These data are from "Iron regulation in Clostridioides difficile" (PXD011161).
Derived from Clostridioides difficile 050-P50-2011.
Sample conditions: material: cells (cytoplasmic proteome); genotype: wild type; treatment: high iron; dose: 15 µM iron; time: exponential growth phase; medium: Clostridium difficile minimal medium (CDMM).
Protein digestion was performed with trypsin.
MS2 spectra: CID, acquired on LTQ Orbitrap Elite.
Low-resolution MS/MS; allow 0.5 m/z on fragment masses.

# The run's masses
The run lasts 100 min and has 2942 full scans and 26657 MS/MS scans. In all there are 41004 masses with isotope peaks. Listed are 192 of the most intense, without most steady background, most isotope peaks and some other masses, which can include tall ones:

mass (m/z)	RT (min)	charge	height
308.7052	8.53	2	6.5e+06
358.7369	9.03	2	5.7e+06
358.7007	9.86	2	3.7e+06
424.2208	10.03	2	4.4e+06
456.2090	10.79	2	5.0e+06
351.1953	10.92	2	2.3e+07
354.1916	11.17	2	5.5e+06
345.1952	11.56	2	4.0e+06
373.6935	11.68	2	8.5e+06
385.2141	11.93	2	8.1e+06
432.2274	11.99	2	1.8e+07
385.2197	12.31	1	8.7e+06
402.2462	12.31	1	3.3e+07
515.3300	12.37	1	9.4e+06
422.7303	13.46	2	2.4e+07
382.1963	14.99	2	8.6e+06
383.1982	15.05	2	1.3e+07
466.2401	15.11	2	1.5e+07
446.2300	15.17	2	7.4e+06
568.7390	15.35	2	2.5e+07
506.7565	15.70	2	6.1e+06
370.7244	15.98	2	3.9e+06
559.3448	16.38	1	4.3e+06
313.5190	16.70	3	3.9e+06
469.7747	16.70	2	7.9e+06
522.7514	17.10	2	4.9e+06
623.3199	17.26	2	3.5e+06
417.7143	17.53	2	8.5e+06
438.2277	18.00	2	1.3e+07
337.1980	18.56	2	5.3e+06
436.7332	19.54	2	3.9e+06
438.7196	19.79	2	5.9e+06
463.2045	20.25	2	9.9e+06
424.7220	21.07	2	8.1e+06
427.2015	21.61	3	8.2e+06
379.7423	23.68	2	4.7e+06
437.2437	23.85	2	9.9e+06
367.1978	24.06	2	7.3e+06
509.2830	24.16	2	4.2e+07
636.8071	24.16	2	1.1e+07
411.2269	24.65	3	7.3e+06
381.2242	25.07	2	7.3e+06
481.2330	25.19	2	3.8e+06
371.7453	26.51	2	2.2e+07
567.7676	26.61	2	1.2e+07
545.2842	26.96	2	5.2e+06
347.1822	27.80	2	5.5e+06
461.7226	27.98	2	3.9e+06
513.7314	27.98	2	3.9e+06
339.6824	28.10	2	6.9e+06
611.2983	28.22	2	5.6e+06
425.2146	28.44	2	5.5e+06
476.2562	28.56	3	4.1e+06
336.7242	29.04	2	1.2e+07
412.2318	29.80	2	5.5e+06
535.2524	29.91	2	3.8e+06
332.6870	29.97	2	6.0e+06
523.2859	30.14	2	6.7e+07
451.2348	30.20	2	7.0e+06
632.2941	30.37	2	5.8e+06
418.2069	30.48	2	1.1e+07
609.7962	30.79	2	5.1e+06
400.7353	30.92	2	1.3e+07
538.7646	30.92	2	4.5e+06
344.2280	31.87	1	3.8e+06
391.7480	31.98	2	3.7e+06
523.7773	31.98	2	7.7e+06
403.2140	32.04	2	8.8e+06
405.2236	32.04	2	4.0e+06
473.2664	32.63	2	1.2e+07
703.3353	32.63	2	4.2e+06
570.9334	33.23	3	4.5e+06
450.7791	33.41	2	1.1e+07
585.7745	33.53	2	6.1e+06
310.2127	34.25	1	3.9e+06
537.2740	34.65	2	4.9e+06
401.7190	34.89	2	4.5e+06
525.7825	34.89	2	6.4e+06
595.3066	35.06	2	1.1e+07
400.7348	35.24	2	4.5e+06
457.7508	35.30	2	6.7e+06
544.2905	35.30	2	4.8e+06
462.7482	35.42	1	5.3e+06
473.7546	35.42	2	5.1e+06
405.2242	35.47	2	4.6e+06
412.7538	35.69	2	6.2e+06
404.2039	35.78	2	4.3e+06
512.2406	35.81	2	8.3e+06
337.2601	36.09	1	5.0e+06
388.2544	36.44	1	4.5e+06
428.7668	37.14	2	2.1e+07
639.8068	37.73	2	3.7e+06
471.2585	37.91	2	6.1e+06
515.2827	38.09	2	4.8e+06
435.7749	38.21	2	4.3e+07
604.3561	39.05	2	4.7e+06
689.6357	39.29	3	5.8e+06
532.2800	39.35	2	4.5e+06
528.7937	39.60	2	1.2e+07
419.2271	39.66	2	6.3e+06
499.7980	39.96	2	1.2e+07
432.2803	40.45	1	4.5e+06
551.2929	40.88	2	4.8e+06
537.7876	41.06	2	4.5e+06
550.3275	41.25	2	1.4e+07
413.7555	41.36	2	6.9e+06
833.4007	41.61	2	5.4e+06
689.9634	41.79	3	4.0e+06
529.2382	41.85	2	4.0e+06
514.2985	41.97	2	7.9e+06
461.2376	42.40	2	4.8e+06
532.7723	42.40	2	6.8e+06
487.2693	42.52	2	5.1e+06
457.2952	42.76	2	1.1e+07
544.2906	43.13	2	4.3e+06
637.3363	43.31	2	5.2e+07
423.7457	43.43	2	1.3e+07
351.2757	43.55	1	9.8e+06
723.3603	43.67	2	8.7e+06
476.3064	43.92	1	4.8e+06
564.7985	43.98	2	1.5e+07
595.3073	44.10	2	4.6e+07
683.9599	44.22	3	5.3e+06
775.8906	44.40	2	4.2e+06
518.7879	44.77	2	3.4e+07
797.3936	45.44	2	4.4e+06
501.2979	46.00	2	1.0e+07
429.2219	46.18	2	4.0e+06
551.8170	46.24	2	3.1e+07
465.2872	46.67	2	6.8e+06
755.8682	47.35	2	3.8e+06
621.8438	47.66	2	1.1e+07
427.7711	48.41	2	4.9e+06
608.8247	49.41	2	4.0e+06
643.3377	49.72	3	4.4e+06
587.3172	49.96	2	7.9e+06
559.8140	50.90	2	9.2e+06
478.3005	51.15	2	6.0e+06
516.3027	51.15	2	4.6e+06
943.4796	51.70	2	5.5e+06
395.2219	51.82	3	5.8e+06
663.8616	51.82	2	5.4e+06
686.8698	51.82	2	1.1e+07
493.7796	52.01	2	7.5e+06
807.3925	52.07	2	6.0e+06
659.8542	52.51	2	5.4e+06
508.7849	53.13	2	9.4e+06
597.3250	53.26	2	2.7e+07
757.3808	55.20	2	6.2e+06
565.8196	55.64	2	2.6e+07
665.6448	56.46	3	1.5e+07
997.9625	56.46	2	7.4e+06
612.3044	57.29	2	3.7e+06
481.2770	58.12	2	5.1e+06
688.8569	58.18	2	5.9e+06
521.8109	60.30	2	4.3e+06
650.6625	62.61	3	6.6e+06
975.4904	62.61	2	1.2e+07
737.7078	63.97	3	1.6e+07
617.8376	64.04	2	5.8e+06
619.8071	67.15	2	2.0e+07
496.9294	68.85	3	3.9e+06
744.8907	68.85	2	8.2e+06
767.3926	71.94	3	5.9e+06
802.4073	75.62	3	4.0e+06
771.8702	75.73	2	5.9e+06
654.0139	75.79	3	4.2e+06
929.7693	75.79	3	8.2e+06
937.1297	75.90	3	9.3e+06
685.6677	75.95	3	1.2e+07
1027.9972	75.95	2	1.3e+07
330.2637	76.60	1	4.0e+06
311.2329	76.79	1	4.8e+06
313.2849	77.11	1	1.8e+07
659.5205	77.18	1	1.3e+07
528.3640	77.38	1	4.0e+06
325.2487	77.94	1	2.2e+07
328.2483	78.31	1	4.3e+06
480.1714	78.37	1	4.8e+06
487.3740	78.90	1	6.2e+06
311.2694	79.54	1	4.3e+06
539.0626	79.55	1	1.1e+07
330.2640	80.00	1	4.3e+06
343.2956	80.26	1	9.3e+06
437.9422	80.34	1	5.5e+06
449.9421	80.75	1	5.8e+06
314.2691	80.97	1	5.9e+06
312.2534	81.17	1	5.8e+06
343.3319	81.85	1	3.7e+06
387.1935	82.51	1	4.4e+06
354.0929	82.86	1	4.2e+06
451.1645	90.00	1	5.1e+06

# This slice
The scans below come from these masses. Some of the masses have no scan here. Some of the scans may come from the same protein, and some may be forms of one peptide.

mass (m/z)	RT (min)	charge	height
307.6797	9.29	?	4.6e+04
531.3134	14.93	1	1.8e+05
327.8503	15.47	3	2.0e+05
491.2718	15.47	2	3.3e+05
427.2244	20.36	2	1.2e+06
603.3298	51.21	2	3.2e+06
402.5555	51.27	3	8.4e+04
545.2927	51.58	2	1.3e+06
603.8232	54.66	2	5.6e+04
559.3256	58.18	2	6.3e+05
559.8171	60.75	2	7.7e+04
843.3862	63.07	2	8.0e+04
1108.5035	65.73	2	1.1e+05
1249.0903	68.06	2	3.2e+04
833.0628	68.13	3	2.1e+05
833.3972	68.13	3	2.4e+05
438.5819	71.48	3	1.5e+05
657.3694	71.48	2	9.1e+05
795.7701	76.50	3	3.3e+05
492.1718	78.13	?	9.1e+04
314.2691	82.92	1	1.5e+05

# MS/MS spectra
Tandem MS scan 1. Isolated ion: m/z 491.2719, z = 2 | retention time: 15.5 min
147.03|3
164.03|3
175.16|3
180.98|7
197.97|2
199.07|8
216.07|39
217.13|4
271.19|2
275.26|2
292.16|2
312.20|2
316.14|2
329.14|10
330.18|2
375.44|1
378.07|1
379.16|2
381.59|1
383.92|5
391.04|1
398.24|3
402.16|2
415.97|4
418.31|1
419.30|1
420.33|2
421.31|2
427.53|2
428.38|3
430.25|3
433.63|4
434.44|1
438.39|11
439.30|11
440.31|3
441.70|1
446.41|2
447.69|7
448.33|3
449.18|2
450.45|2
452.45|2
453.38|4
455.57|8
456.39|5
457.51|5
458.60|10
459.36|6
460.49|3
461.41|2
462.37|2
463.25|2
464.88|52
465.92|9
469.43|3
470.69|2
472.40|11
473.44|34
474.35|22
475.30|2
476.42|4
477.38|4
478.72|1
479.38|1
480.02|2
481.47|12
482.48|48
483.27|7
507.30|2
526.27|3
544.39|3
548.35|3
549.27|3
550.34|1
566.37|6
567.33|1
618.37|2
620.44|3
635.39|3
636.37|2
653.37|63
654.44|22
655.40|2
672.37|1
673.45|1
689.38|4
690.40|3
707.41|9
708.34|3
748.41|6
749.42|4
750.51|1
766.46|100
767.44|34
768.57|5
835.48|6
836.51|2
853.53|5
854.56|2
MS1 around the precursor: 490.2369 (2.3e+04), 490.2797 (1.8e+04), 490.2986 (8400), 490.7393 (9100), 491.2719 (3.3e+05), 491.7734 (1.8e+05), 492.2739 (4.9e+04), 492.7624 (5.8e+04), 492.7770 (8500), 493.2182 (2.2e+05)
Peptide candidates:
* SQLSQYKK: 99%
From: ABC transporter permease (BN1095_340295, A0A031WCB6)
Fragment annotation:
199.07: b2-17
216.07: b2
329.14: b3
398.24: b4-18
420.33: y3-18
438.39: y3
482.48: prec-18^2
526.27: b5-18
544.39: b5
548.35: y4-18
566.37: y4
567.33: y4+i
635.39: y5-18
653.37: y5
654.44: y5+i
689.38: b6-18
707.41: b6
708.34: b6+i
766.46: y6
767.44: y6+i
835.48: b7
836.51: b7+i

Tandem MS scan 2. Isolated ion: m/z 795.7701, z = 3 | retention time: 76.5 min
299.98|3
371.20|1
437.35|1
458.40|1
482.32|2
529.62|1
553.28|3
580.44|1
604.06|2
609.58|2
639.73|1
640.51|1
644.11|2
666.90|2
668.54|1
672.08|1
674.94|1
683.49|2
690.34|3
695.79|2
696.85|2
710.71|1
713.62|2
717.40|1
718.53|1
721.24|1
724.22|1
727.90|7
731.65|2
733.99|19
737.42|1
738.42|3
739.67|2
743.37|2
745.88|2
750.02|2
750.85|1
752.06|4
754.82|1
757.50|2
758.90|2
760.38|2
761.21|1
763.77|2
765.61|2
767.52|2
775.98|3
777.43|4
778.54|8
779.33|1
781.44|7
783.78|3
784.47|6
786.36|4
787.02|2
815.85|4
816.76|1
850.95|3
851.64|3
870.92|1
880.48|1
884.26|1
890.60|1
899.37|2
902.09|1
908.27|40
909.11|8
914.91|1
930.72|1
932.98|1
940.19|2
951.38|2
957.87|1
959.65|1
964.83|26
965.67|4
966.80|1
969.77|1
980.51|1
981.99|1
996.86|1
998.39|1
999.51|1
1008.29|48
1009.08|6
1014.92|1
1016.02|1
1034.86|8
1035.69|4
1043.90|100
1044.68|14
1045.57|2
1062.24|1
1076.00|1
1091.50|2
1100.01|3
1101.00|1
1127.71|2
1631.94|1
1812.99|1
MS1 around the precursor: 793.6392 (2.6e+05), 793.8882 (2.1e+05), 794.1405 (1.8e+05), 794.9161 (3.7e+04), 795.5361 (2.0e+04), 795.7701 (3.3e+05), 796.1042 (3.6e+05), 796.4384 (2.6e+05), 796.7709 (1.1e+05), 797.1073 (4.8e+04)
Peptide candidates:
* DAIASINAQITALNSQIASLDKK: 90%
From: ABC transporter permease (BN1095_340295, A0A031WCB6)
Fragment annotation:
299.98: b3
553.28: b6-18
738.42: b8-18
815.85: y15^2
850.95: y16^2
908.27: y17^2
964.83: y18^2
1008.29: y19^2
1043.90: y20^2
1100.01: y21^2

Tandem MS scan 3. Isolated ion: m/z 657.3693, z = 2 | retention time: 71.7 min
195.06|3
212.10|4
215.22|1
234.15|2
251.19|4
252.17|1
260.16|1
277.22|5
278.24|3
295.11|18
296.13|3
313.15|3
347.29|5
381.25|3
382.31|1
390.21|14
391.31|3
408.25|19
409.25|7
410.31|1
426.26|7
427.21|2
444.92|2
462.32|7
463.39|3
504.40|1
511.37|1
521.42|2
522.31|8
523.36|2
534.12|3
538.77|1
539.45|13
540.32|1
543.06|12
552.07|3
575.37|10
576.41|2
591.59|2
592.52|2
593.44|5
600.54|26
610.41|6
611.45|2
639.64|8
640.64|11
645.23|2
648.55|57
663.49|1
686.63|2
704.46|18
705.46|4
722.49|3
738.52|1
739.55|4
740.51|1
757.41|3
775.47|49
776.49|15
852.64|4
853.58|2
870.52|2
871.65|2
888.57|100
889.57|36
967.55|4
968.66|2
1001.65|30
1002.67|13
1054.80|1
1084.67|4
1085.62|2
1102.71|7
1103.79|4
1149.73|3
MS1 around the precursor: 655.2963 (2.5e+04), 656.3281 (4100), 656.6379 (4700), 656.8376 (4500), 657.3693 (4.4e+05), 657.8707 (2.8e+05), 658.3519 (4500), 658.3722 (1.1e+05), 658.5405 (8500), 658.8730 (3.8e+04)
Peptide candidates:
* NPTIIAEIDSLK: 99%
From: ABC transporter permease (BN1095_340295, A0A031WCB6)
Fragment annotation:
195.06: b2-17
212.10: b2
295.11: b3-18
313.15: b3
347.29: y3
408.25: b4-18
426.26: b4
427.21: b4+i
444.92: y8^2
462.32: y4
463.39: y4+i
522.31: b5-17
523.36: b5-17+i
539.45: b5
540.32: b5+i
543.06: y10-18^2
552.07: y10^2
575.37: y5
576.41: y5+i
593.44: b6-17
600.54: y11^2
610.41: b6
611.45: b6+i
648.55: prec-18^2
704.46: y6
705.46: y6+i
722.49: b7-17
739.55: b7
740.51: b7+i
757.41: y7-18
775.47: y7
776.49: y7+i
852.64: b8
853.58: b8+i
870.52: y8-18
888.57: y8
889.57: y8+i
967.55: b9
968.66: b9+i
1001.65: y9
1002.67: y9+i
1084.67: y10-18
1102.71: y10
1103.79: y10+i
1149.73: b11-18

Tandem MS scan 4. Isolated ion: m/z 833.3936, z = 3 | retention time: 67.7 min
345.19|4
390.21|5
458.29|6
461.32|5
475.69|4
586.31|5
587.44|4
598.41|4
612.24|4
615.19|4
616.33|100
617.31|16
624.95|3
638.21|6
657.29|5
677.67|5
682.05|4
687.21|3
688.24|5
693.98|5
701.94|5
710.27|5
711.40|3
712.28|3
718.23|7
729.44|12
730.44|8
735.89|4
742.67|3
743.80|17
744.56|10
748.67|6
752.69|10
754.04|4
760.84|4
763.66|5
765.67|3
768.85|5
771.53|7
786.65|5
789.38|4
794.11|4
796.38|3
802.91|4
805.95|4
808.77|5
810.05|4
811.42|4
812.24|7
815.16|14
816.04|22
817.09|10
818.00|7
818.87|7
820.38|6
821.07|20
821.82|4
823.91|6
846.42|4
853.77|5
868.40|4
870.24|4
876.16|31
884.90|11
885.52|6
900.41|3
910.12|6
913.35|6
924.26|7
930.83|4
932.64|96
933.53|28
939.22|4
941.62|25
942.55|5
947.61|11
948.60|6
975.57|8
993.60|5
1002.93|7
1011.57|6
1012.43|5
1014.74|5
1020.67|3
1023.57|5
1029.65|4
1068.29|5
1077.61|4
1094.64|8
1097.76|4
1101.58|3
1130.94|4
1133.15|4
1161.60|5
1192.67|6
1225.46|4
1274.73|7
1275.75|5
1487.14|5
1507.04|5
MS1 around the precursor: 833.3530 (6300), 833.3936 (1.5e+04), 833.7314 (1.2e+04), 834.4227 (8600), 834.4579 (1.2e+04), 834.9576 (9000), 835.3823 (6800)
Peptide candidates:
* NTELQANENFIETYTIPENEK isolated at M+1: 85%
* another sequence or form: 15%
From: ABC transporter permease (BN1095_340295, A0A031WCB6)
Fragment annotation:
345.19: b3
390.21: y3
458.29: b4
586.31: b5
616.33: y5
617.31: y5+i
657.29: b6
729.44: y6
743.80: b13-18^2
752.69: b13^2
771.53: b7
876.16: b15-18^2
884.90: b15^2
900.41: b8
932.64: b16-18^2
941.62: b16^2
947.61: y16-18^2
975.57: y8-18
993.60: y8
1020.67: y17^2
1094.64: y9
1161.60: b10
1274.73: b11
1275.75: b11+i

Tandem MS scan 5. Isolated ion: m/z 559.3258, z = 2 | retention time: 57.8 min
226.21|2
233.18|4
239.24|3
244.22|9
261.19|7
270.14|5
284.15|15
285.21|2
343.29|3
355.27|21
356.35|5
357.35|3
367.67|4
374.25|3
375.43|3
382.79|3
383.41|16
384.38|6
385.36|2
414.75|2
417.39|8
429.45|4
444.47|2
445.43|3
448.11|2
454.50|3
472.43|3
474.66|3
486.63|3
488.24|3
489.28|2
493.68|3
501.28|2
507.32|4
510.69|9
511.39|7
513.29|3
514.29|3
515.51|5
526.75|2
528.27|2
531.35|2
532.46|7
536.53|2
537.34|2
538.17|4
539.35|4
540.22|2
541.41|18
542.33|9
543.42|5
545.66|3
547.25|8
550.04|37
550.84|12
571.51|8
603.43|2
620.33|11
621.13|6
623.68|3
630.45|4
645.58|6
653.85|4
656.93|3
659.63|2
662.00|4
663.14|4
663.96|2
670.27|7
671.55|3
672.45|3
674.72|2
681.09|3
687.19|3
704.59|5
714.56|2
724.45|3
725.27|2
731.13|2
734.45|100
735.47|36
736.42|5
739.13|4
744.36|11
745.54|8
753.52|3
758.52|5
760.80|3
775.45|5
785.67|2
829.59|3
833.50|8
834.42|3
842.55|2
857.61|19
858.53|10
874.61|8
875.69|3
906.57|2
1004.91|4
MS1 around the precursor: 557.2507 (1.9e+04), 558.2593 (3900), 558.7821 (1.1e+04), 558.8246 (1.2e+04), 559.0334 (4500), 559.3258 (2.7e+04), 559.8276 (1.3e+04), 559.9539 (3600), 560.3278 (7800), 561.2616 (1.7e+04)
Peptide candidates:
* IFINGMVVPK: 99%
From: ABC transporter permease (BN1095_340295, A0A031WCB6)
Fragment annotation:
233.18: a2
244.22: y2
261.19: b2
343.29: y3
374.25: b3
488.24: b4
550.04: prec-18^2
630.45: y6
744.36: y7
775.45: b7
857.61: y8
858.53: y8+i
874.61: b8
875.69: b8+i

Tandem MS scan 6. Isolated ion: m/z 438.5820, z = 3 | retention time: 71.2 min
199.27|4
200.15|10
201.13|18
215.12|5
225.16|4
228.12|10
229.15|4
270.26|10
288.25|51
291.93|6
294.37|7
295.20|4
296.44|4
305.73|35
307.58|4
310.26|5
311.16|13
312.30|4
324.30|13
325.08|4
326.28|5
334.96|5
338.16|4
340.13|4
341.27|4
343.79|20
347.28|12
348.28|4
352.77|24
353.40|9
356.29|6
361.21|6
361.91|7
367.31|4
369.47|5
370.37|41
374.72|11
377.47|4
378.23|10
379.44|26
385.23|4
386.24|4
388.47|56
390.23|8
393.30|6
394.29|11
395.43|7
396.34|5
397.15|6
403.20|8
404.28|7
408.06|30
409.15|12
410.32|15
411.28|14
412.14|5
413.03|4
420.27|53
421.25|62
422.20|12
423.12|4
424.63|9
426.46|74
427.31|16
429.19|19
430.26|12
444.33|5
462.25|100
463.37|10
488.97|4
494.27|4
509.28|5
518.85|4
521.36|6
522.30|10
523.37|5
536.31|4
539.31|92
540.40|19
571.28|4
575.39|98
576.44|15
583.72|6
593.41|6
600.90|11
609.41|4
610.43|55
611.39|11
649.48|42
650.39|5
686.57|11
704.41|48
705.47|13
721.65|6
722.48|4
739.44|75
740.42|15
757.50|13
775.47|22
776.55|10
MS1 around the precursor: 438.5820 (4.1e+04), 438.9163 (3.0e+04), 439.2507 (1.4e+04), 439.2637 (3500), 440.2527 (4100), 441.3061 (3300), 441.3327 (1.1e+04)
The same neutral mass as scan 3, at another charge and at about the same time. Recurring here: that scan's b5, b6, b7, y3, y4, y5, y6 and y7.
Peptide candidates:
* NPTIIAEIDSLK: 99%
From: ABC transporter permease (BN1095_340295, A0A031WCB6)
Fragment annotation:
288.25: y5^2
305.73: b6^2
347.28: y3
352.77: y6^2
370.37: b7^2
388.47: y7^2
444.33: y4-18
462.25: y4
463.37: y4+i
521.36: b5-18
522.30: b5-17
539.31: b5
540.40: b5+i
575.39: y5
576.44: y5+i
610.43: b6
611.39: b6+i
704.41: y6
705.47: y6+i
739.44: b7
740.42: b7+i
775.47: y7
776.55: y7+i

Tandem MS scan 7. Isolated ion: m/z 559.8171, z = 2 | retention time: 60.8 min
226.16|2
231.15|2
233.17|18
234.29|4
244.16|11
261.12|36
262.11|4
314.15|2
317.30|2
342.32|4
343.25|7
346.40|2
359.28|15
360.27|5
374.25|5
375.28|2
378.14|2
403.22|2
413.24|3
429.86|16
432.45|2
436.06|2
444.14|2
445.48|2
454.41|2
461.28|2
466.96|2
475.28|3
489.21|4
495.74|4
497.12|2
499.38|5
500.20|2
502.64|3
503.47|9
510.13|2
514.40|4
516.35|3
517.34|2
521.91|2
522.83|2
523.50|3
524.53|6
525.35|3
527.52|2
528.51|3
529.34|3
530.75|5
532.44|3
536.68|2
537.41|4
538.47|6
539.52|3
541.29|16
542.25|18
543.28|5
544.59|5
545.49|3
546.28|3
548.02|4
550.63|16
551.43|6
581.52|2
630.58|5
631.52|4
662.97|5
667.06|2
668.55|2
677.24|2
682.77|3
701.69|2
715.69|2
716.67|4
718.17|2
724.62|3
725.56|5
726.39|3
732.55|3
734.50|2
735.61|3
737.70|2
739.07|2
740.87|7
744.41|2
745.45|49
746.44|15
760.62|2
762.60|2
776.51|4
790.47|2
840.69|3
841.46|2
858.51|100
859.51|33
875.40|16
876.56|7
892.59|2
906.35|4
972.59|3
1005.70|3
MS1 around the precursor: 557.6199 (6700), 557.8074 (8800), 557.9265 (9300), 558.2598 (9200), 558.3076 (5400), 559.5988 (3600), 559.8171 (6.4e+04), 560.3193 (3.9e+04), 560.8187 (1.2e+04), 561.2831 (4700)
Relative to scan 5, this peptide measures about 0.98 Da heavier. Recurring here: that scan's b2, b3, y2 and y3.
Peptide candidates:
* IFIN[Deamidated]GMVVPK: 98%
From: ABC transporter permease (BN1095_340295, A0A031WCB6)
Fragment annotation:
233.17: a2
244.16: y2
261.12: b2
343.25: y3
374.25: b3
375.28: b3+i
429.86: y8^2
461.28: a4
489.21: b4
503.47: y9^2
529.34: b5-17
546.28: b5
550.63: prec-18^2
745.45: y7
746.44: y7+i
776.51: b7
858.51: y8
859.51: y8+i
875.40: b8
876.56: b8+i
972.59: b9

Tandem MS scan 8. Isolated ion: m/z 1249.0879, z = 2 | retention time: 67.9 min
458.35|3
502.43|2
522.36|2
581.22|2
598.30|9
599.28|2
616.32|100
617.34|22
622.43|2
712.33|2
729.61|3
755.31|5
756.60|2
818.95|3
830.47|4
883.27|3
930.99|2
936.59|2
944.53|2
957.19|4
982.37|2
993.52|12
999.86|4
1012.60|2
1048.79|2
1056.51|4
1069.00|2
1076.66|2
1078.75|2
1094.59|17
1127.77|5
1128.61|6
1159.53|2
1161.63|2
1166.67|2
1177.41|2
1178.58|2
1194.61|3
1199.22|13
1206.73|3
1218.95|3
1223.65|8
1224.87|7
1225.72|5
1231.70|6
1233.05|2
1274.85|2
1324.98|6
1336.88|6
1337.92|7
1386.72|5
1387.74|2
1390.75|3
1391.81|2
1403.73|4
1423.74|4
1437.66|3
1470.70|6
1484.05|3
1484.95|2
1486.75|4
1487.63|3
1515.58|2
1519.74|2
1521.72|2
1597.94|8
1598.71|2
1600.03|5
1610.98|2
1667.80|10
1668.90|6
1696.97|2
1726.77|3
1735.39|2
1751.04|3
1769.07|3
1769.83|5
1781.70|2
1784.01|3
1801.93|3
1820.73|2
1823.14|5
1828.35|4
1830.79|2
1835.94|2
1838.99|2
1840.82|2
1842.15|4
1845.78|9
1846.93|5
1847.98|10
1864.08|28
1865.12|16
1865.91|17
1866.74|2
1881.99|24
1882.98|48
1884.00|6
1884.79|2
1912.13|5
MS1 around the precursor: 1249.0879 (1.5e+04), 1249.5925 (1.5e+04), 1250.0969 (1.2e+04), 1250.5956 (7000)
Peptide candidates:
* NTELQANENFIETYTIPENEK: 99%
From: ABC transporter permease (BN1095_340295, A0A031WCB6)
Fragment annotation:
458.35: b4
598.30: y5-18
616.32: y5
617.34: y5+i
712.33: y6-17
830.47: y7
993.52: y8
1094.59: y9
1161.63: b10
1223.65: y10
1386.72: b12-17
1387.74: b12-17+i
1403.73: b12
1486.75: b13-18
1597.94: y13
1667.80: b14
1668.90: b14+i
1726.77: y14
1864.08: b16-18
1865.12: b16-18+i
1881.99: b16

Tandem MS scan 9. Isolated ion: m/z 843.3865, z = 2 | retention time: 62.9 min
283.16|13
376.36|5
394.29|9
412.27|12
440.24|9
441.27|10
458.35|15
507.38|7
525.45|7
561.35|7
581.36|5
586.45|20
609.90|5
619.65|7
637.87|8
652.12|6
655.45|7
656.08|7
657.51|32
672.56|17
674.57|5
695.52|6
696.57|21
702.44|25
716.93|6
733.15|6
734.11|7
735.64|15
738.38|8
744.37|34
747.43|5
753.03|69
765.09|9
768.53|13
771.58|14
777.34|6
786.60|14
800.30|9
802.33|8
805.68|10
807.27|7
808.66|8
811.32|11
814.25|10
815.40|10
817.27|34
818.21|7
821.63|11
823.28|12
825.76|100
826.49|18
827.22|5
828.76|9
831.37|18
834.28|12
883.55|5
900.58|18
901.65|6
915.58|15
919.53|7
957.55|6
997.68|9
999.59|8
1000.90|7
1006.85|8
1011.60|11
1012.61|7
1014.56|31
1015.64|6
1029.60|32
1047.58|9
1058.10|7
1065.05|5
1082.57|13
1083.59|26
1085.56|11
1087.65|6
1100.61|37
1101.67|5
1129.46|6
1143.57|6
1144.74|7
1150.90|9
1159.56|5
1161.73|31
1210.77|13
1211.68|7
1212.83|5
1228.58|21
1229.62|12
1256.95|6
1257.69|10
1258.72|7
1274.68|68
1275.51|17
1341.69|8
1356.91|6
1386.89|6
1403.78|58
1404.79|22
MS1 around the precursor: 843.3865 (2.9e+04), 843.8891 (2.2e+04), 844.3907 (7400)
Compared with scan 8, this peptide measures about 811.40 Da lighter. The peaks in common include that scan's b4, b10 and b12. Shifted by that mass: scan 8's y9 to 283.16 (y2 here), y10 to 412.27 (y3 here), y13 to 786.60 (y6 here), y14 to 915.58 (y7 here).
Peptide candidates:
* NTELQANENFIETY: 99%
From: ABC transporter permease (BN1095_340295, A0A031WCB6)
Fragment annotation:
283.16: y2
394.29: y3-18
412.27: y3
441.27: b4-17
458.35: b4
507.38: y4-18
525.45: y4
586.45: b5
655.45: y5-17
657.51: b6
672.56: y5
768.53: y6-18
771.58: b7
786.60: y6
883.55: b8-17
900.58: b8
901.65: b8+i
915.58: y7
1011.60: y8-18
1014.56: b9
1015.64: b9+i
1029.60: y8
1083.59: y9-17
1100.61: y9
1101.67: y9+i
1143.57: b10-18
1144.74: b10-17
1161.73: b10
1228.58: y10
1229.62: y10+i
1257.69: b11-17
1258.72: b11-17+i
1274.68: b11
1275.51: b11+i
1341.69: y11
1386.89: b12-17
1403.78: b12
1404.79: b12+i

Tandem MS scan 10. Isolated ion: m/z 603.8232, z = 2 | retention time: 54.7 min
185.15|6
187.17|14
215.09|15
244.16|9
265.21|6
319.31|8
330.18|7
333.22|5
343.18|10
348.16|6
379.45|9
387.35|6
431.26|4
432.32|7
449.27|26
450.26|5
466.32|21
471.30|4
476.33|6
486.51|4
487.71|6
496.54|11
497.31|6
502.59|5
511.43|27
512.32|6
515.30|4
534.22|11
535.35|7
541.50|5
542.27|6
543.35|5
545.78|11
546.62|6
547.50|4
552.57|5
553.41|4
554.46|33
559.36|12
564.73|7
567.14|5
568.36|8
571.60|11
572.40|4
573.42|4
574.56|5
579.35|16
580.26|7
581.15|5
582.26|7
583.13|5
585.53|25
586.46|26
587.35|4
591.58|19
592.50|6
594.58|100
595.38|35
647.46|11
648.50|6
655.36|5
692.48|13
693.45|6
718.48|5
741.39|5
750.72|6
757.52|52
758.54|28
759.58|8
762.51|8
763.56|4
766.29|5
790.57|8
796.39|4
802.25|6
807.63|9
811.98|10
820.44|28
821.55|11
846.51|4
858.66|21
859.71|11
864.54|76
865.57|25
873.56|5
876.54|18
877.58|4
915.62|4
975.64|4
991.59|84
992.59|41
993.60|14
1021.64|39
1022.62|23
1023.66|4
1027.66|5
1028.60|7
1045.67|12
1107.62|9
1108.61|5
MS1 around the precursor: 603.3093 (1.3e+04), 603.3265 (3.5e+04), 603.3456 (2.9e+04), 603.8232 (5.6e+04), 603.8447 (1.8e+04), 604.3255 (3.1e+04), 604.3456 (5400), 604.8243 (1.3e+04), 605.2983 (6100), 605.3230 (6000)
Peptide candidates:
* VN[Deamidated]QGDLLFTAK: 95%
From: ABC transporter permease (BN1095_340295, A0A031WCB6)
Fragment annotation:
187.17: a2
215.09: b2
319.31: y3
343.18: b3
449.27: y4-17
450.26: y4-17+i
466.32: y4
515.30: b5
554.46: y10^2
579.35: y5
580.26: y5+i
594.58: prec-18^2
692.48: y6
693.45: y6+i
741.39: b7
790.57: y7-17
807.63: y7
846.51: y8-18
864.54: y8
865.57: y8+i
975.64: y9-17
992.59: y9
993.60: y9+i
1107.62: y10
1108.61: y10+i

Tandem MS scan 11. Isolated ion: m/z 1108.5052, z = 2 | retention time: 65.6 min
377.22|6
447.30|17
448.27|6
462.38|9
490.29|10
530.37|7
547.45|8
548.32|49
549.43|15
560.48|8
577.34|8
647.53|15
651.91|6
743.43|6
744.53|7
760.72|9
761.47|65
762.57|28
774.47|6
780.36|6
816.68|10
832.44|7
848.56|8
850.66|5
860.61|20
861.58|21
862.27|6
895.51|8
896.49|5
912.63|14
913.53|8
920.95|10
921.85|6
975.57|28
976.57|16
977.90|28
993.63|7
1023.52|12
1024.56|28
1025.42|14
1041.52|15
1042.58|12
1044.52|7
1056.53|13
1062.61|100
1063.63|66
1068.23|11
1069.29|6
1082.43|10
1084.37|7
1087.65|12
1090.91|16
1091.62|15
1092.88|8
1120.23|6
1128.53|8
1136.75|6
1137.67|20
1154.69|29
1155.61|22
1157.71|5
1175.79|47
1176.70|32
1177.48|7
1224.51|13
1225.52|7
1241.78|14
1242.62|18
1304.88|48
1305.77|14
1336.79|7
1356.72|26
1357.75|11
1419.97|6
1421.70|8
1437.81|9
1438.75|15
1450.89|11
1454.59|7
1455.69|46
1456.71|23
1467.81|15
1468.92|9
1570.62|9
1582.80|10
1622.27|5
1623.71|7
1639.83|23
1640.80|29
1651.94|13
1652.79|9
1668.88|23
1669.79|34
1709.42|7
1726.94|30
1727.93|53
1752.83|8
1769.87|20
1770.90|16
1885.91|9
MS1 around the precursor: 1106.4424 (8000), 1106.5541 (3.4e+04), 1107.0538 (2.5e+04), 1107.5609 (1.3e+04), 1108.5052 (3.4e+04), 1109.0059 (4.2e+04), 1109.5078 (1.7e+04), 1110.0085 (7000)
Peptide candidates:
* DFNISGDYELSDVNVTN[Deamidated]GQK: 80%
* DFNISGDYELSDVNVTNGQ[Deamidated]K: 10%
The fragments leave the site open.
From: ABC transporter permease (BN1095_340295, A0A031WCB6)
Fragment annotation for the first candidate:
377.22: b3
447.30: y4
448.27: y4+i
462.38: a4
490.29: b4
530.37: y5-18
548.32: y5
560.48: b5-17
577.34: b5
647.53: y6
743.43: y7-18
744.53: y7-17
761.47: y7
762.57: y7+i
860.61: y8
895.51: b8-17
896.49: b8-17+i
912.63: b8
913.53: b8+i
975.57: y9
976.57: y9+i
1023.52: b9-18
1024.56: b9-17
1025.42: b9-17+i
1041.52: b9
1042.58: b9+i
1044.52: y10-18
1062.61: y10
1063.63: y10+i
1136.75: b10-18
1137.67: b10-17
1154.69: b10
1155.61: b10+i
1157.71: y11-18
1175.79: y11
1176.70: y11+i
1241.78: b11
1304.88: y12
1305.77: y12+i
1356.72: b12
1357.75: b12+i
1437.81: b13-18
1438.75: b13-17
1455.69: b13
1456.71: b13+i
1467.81: y13
1468.92: y13+i
1582.80: y14
1639.83: y15
1668.88: b15
1726.94: y16
1752.83: b16-17
1769.87: b16
1770.90: b16+i

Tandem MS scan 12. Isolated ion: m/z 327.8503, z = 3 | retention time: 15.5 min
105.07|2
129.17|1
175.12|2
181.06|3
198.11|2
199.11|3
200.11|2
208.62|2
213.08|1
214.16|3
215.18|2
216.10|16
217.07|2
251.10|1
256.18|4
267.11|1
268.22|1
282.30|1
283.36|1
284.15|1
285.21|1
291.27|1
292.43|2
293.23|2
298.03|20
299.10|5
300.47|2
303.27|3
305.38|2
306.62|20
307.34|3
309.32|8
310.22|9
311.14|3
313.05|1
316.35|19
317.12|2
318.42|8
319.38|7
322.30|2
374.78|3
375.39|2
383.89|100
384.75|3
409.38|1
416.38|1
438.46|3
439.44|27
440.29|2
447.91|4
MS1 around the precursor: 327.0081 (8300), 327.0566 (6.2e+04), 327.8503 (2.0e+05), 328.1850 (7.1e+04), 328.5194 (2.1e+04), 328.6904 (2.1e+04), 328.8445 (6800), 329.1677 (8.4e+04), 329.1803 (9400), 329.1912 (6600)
Peptide candidates:
* SQLSQYKK: 95%
From: ABC transporter permease (BN1095_340295, A0A031WCB6)
Fragment annotation:
216.10: b2
383.89: y6^2
447.91: y7^2

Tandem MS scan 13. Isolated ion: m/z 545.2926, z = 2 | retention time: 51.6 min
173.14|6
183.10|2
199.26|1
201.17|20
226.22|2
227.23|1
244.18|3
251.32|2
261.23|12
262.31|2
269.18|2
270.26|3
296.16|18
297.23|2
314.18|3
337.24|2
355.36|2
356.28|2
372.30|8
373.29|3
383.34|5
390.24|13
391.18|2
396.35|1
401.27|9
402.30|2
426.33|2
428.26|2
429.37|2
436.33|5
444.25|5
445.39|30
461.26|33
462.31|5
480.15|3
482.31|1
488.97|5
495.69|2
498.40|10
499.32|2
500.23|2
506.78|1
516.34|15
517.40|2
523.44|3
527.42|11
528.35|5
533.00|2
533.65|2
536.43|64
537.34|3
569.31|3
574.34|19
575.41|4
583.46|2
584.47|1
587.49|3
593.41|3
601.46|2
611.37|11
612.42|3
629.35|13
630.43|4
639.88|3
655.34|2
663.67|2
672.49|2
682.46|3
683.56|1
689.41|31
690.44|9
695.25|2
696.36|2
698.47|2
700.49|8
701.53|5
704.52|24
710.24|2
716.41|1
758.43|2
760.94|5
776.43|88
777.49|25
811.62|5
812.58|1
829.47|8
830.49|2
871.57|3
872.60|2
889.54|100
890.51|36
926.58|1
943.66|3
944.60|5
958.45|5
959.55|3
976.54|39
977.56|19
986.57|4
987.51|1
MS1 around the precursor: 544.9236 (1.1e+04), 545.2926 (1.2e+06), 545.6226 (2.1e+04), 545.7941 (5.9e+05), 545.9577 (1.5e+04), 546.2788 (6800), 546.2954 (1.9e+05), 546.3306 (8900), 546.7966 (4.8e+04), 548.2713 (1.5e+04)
Peptide candidates:
* ISLSDIAENK: 99%
From: ABC transporter permease (BN1095_340295, A0A031WCB6)
Fragment annotation:
173.14: a2
183.10: b2-18
201.17: b2
244.18: y2-17
261.23: y2
296.16: b3-18
314.18: b3
372.30: y3-18
383.34: b4-18
390.24: y3
391.18: y3+i
401.27: b4
402.30: b4+i
444.25: y4-17
445.39: y8^2
461.26: y4
462.31: y4+i
498.40: b5-18
499.32: b5-18+i
516.34: b5
517.40: b5+i
536.43: prec-18^2
574.34: y5
575.41: y5+i
611.37: b6-18
612.42: b6-18+i
629.35: b6
630.43: b6+i
682.46: b7-18
683.56: b7-18+i
689.41: y6
690.44: y6+i
700.49: b7
701.53: b7+i
776.43: y7
777.49: y7+i
829.47: b8
830.49: b8+i
871.57: y8-18
872.60: y8-18+i
889.54: y8
890.51: y8+i
943.66: b9
958.45: y9-18
976.54: y9
977.56: y9+i

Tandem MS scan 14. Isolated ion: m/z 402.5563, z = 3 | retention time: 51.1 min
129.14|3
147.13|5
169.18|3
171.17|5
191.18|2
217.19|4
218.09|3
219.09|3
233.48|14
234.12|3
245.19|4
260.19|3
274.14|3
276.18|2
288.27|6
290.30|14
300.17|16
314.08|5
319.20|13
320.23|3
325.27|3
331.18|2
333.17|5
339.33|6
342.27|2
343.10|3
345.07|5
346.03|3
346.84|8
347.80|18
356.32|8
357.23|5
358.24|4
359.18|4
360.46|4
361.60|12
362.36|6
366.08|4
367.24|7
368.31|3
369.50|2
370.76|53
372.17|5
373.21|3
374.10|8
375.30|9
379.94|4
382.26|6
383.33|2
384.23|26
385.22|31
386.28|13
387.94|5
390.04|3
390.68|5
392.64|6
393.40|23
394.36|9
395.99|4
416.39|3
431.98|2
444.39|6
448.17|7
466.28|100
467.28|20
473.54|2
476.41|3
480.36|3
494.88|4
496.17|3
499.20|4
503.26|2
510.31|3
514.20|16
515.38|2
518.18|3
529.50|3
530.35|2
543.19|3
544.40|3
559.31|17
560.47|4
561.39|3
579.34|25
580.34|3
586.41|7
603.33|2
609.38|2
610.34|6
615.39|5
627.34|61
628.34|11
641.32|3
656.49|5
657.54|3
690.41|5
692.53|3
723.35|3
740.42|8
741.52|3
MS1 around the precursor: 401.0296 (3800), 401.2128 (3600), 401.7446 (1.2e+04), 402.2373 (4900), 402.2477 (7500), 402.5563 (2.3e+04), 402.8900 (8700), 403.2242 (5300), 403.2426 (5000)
Compared with scan 10, the neutral mass is about 0.98 Da lighter. Recurring here: that scan's y3, y4, y5 and y6.
Peptide candidates:
* VNQGDLLFTAK: 99%
From: ABC transporter permease (BN1095_340295, A0A031WCB6)
Fragment annotation:
147.13: y1
290.30: y5^2
319.20: y3
342.27: b3
370.76: b7^2
466.28: y4
467.28: y4+i
514.20: b5
515.38: b5+i
579.34: y5
580.34: y5+i
627.34: b6
628.34: b6+i
692.53: y6
740.42: b7
741.52: b7+i

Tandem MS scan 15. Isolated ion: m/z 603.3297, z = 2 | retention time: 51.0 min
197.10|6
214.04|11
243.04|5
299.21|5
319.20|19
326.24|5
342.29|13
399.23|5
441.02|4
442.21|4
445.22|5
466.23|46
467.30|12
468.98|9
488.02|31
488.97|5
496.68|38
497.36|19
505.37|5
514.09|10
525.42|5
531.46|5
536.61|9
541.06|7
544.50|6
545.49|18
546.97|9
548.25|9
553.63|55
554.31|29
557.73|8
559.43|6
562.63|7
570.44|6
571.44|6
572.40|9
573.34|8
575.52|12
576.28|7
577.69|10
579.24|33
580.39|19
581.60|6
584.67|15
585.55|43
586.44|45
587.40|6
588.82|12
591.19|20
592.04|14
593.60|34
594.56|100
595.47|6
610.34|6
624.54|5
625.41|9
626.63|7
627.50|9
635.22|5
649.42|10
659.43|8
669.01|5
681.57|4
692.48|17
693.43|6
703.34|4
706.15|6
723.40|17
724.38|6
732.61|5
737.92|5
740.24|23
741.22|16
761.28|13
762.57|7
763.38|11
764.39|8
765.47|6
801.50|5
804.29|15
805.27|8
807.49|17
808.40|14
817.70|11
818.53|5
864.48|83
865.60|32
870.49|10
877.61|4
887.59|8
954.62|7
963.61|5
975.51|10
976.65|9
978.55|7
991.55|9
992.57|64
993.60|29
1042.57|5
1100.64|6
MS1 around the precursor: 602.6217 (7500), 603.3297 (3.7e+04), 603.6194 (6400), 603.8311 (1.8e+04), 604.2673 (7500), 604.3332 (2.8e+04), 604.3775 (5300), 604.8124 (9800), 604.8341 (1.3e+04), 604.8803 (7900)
The same neutral mass as scan 14, in a different charge state and at about the same time. Recurring here: that scan's b3, b5, b7, y3, y4, y5 and y6.
Peptide candidates:
* VNQGDLLFTAK: 99%
From: ABC transporter permease (BN1095_340295, A0A031WCB6)
Fragment annotation:
197.10: b2-17
214.04: b2
319.20: y3
342.29: b3
399.23: b4
466.23: y4
467.30: y4+i
496.68: y9^2
514.09: b5
553.63: y10^2
579.24: y5
594.56: prec-18^2
610.34: b6-17
692.48: y6
693.43: y6+i
723.40: b7-17
724.38: b7-17+i
740.24: b7
807.49: y7
864.48: y8
865.60: y8+i
870.49: b8-17
887.59: b8
975.51: y9-17
992.57: y9
993.60: y9+i
1042.57: b10-17

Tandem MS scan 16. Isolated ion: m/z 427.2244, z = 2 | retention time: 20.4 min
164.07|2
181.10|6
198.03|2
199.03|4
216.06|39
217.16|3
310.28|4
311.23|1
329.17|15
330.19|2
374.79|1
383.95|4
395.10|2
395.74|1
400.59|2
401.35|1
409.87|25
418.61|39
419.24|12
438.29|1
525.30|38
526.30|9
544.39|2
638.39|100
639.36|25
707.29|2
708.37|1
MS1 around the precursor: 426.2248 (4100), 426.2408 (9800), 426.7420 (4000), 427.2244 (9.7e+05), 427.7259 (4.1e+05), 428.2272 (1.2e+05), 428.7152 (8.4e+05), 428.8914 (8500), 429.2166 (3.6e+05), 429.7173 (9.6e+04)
Relative to scan 1, this peptide measures about 128.10 Da lighter. Shared peaks include that scan's b2, b3, b5 and b6. Shifted by that mass: that scan's y3 to 310.28 (y2 here), y4 to 438.29 (y3 here), y5 to 525.30 (y4 here), y6 to 638.39 (y5 here).
Peptide candidates:
* SQLSQYK: 99%
From: ABC transporter permease (BN1095_340295, A0A031WCB6)
Fragment annotation:
198.03: b2-18
199.03: b2-17
216.06: b2
310.28: y2
329.17: b3
383.95: y6^2
418.61: prec-18^2
438.29: y3
525.30: y4
544.39: b5
638.39: y5
639.36: y5+i
707.29: b6
708.37: b6+i

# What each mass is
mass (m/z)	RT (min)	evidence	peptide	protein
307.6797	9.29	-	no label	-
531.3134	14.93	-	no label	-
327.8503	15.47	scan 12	SQLSQYKK	ABC transporter permease (A0A031WCB6)
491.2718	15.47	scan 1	SQLSQYKK	ABC transporter permease (A0A031WCB6)
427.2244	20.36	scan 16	SQLSQYK	ABC transporter permease (A0A031WCB6)
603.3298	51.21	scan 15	VNQGDLLFTAK	ABC transporter permease (A0A031WCB6)
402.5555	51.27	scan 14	VNQGDLLFTAK	ABC transporter permease (A0A031WCB6)
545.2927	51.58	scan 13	ISLSDIAENK	ABC transporter permease (A0A031WCB6)
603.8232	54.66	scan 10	VN[Deamidated]QGDLLFTAK	ABC transporter permease (A0A031WCB6)
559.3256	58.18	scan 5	IFINGMVVPK	ABC transporter permease (A0A031WCB6)
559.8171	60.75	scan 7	IFIN[Deamidated]GMVVPK	ABC transporter permease (A0A031WCB6)
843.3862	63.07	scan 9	NTELQANENFIETY	ABC transporter permease (A0A031WCB6)
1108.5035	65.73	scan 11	DFNISGDYELSDVNVTN[Deamidated]GQK (site uncertain)	ABC transporter permease (A0A031WCB6)
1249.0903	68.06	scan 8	NTELQANENFIETYTIPENEK	ABC transporter permease (A0A031WCB6)
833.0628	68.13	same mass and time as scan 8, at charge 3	NTELQANENFIETYTIPENEK	ABC transporter permease (A0A031WCB6)
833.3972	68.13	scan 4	NTELQANENFIETYTIPENEK isolated at M+1	ABC transporter permease (A0A031WCB6)
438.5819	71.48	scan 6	NPTIIAEIDSLK	ABC transporter permease (A0A031WCB6)
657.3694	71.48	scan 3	NPTIIAEIDSLK	ABC transporter permease (A0A031WCB6)
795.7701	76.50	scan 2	DAIASINAQITALNSQIASLDKK	ABC transporter permease (A0A031WCB6)
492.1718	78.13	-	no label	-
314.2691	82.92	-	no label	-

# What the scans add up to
- Scans 1, 2, 3, 4, 5, 6, 7, 8, 9, 10, 11, 12, 13, 14, 15 and 16: 10 peptides of ABC transporter permease (BN1095_340295, A0A031WCB6). These scans cover residues 73-103, 107-157 and 160-192 of its 409 residues.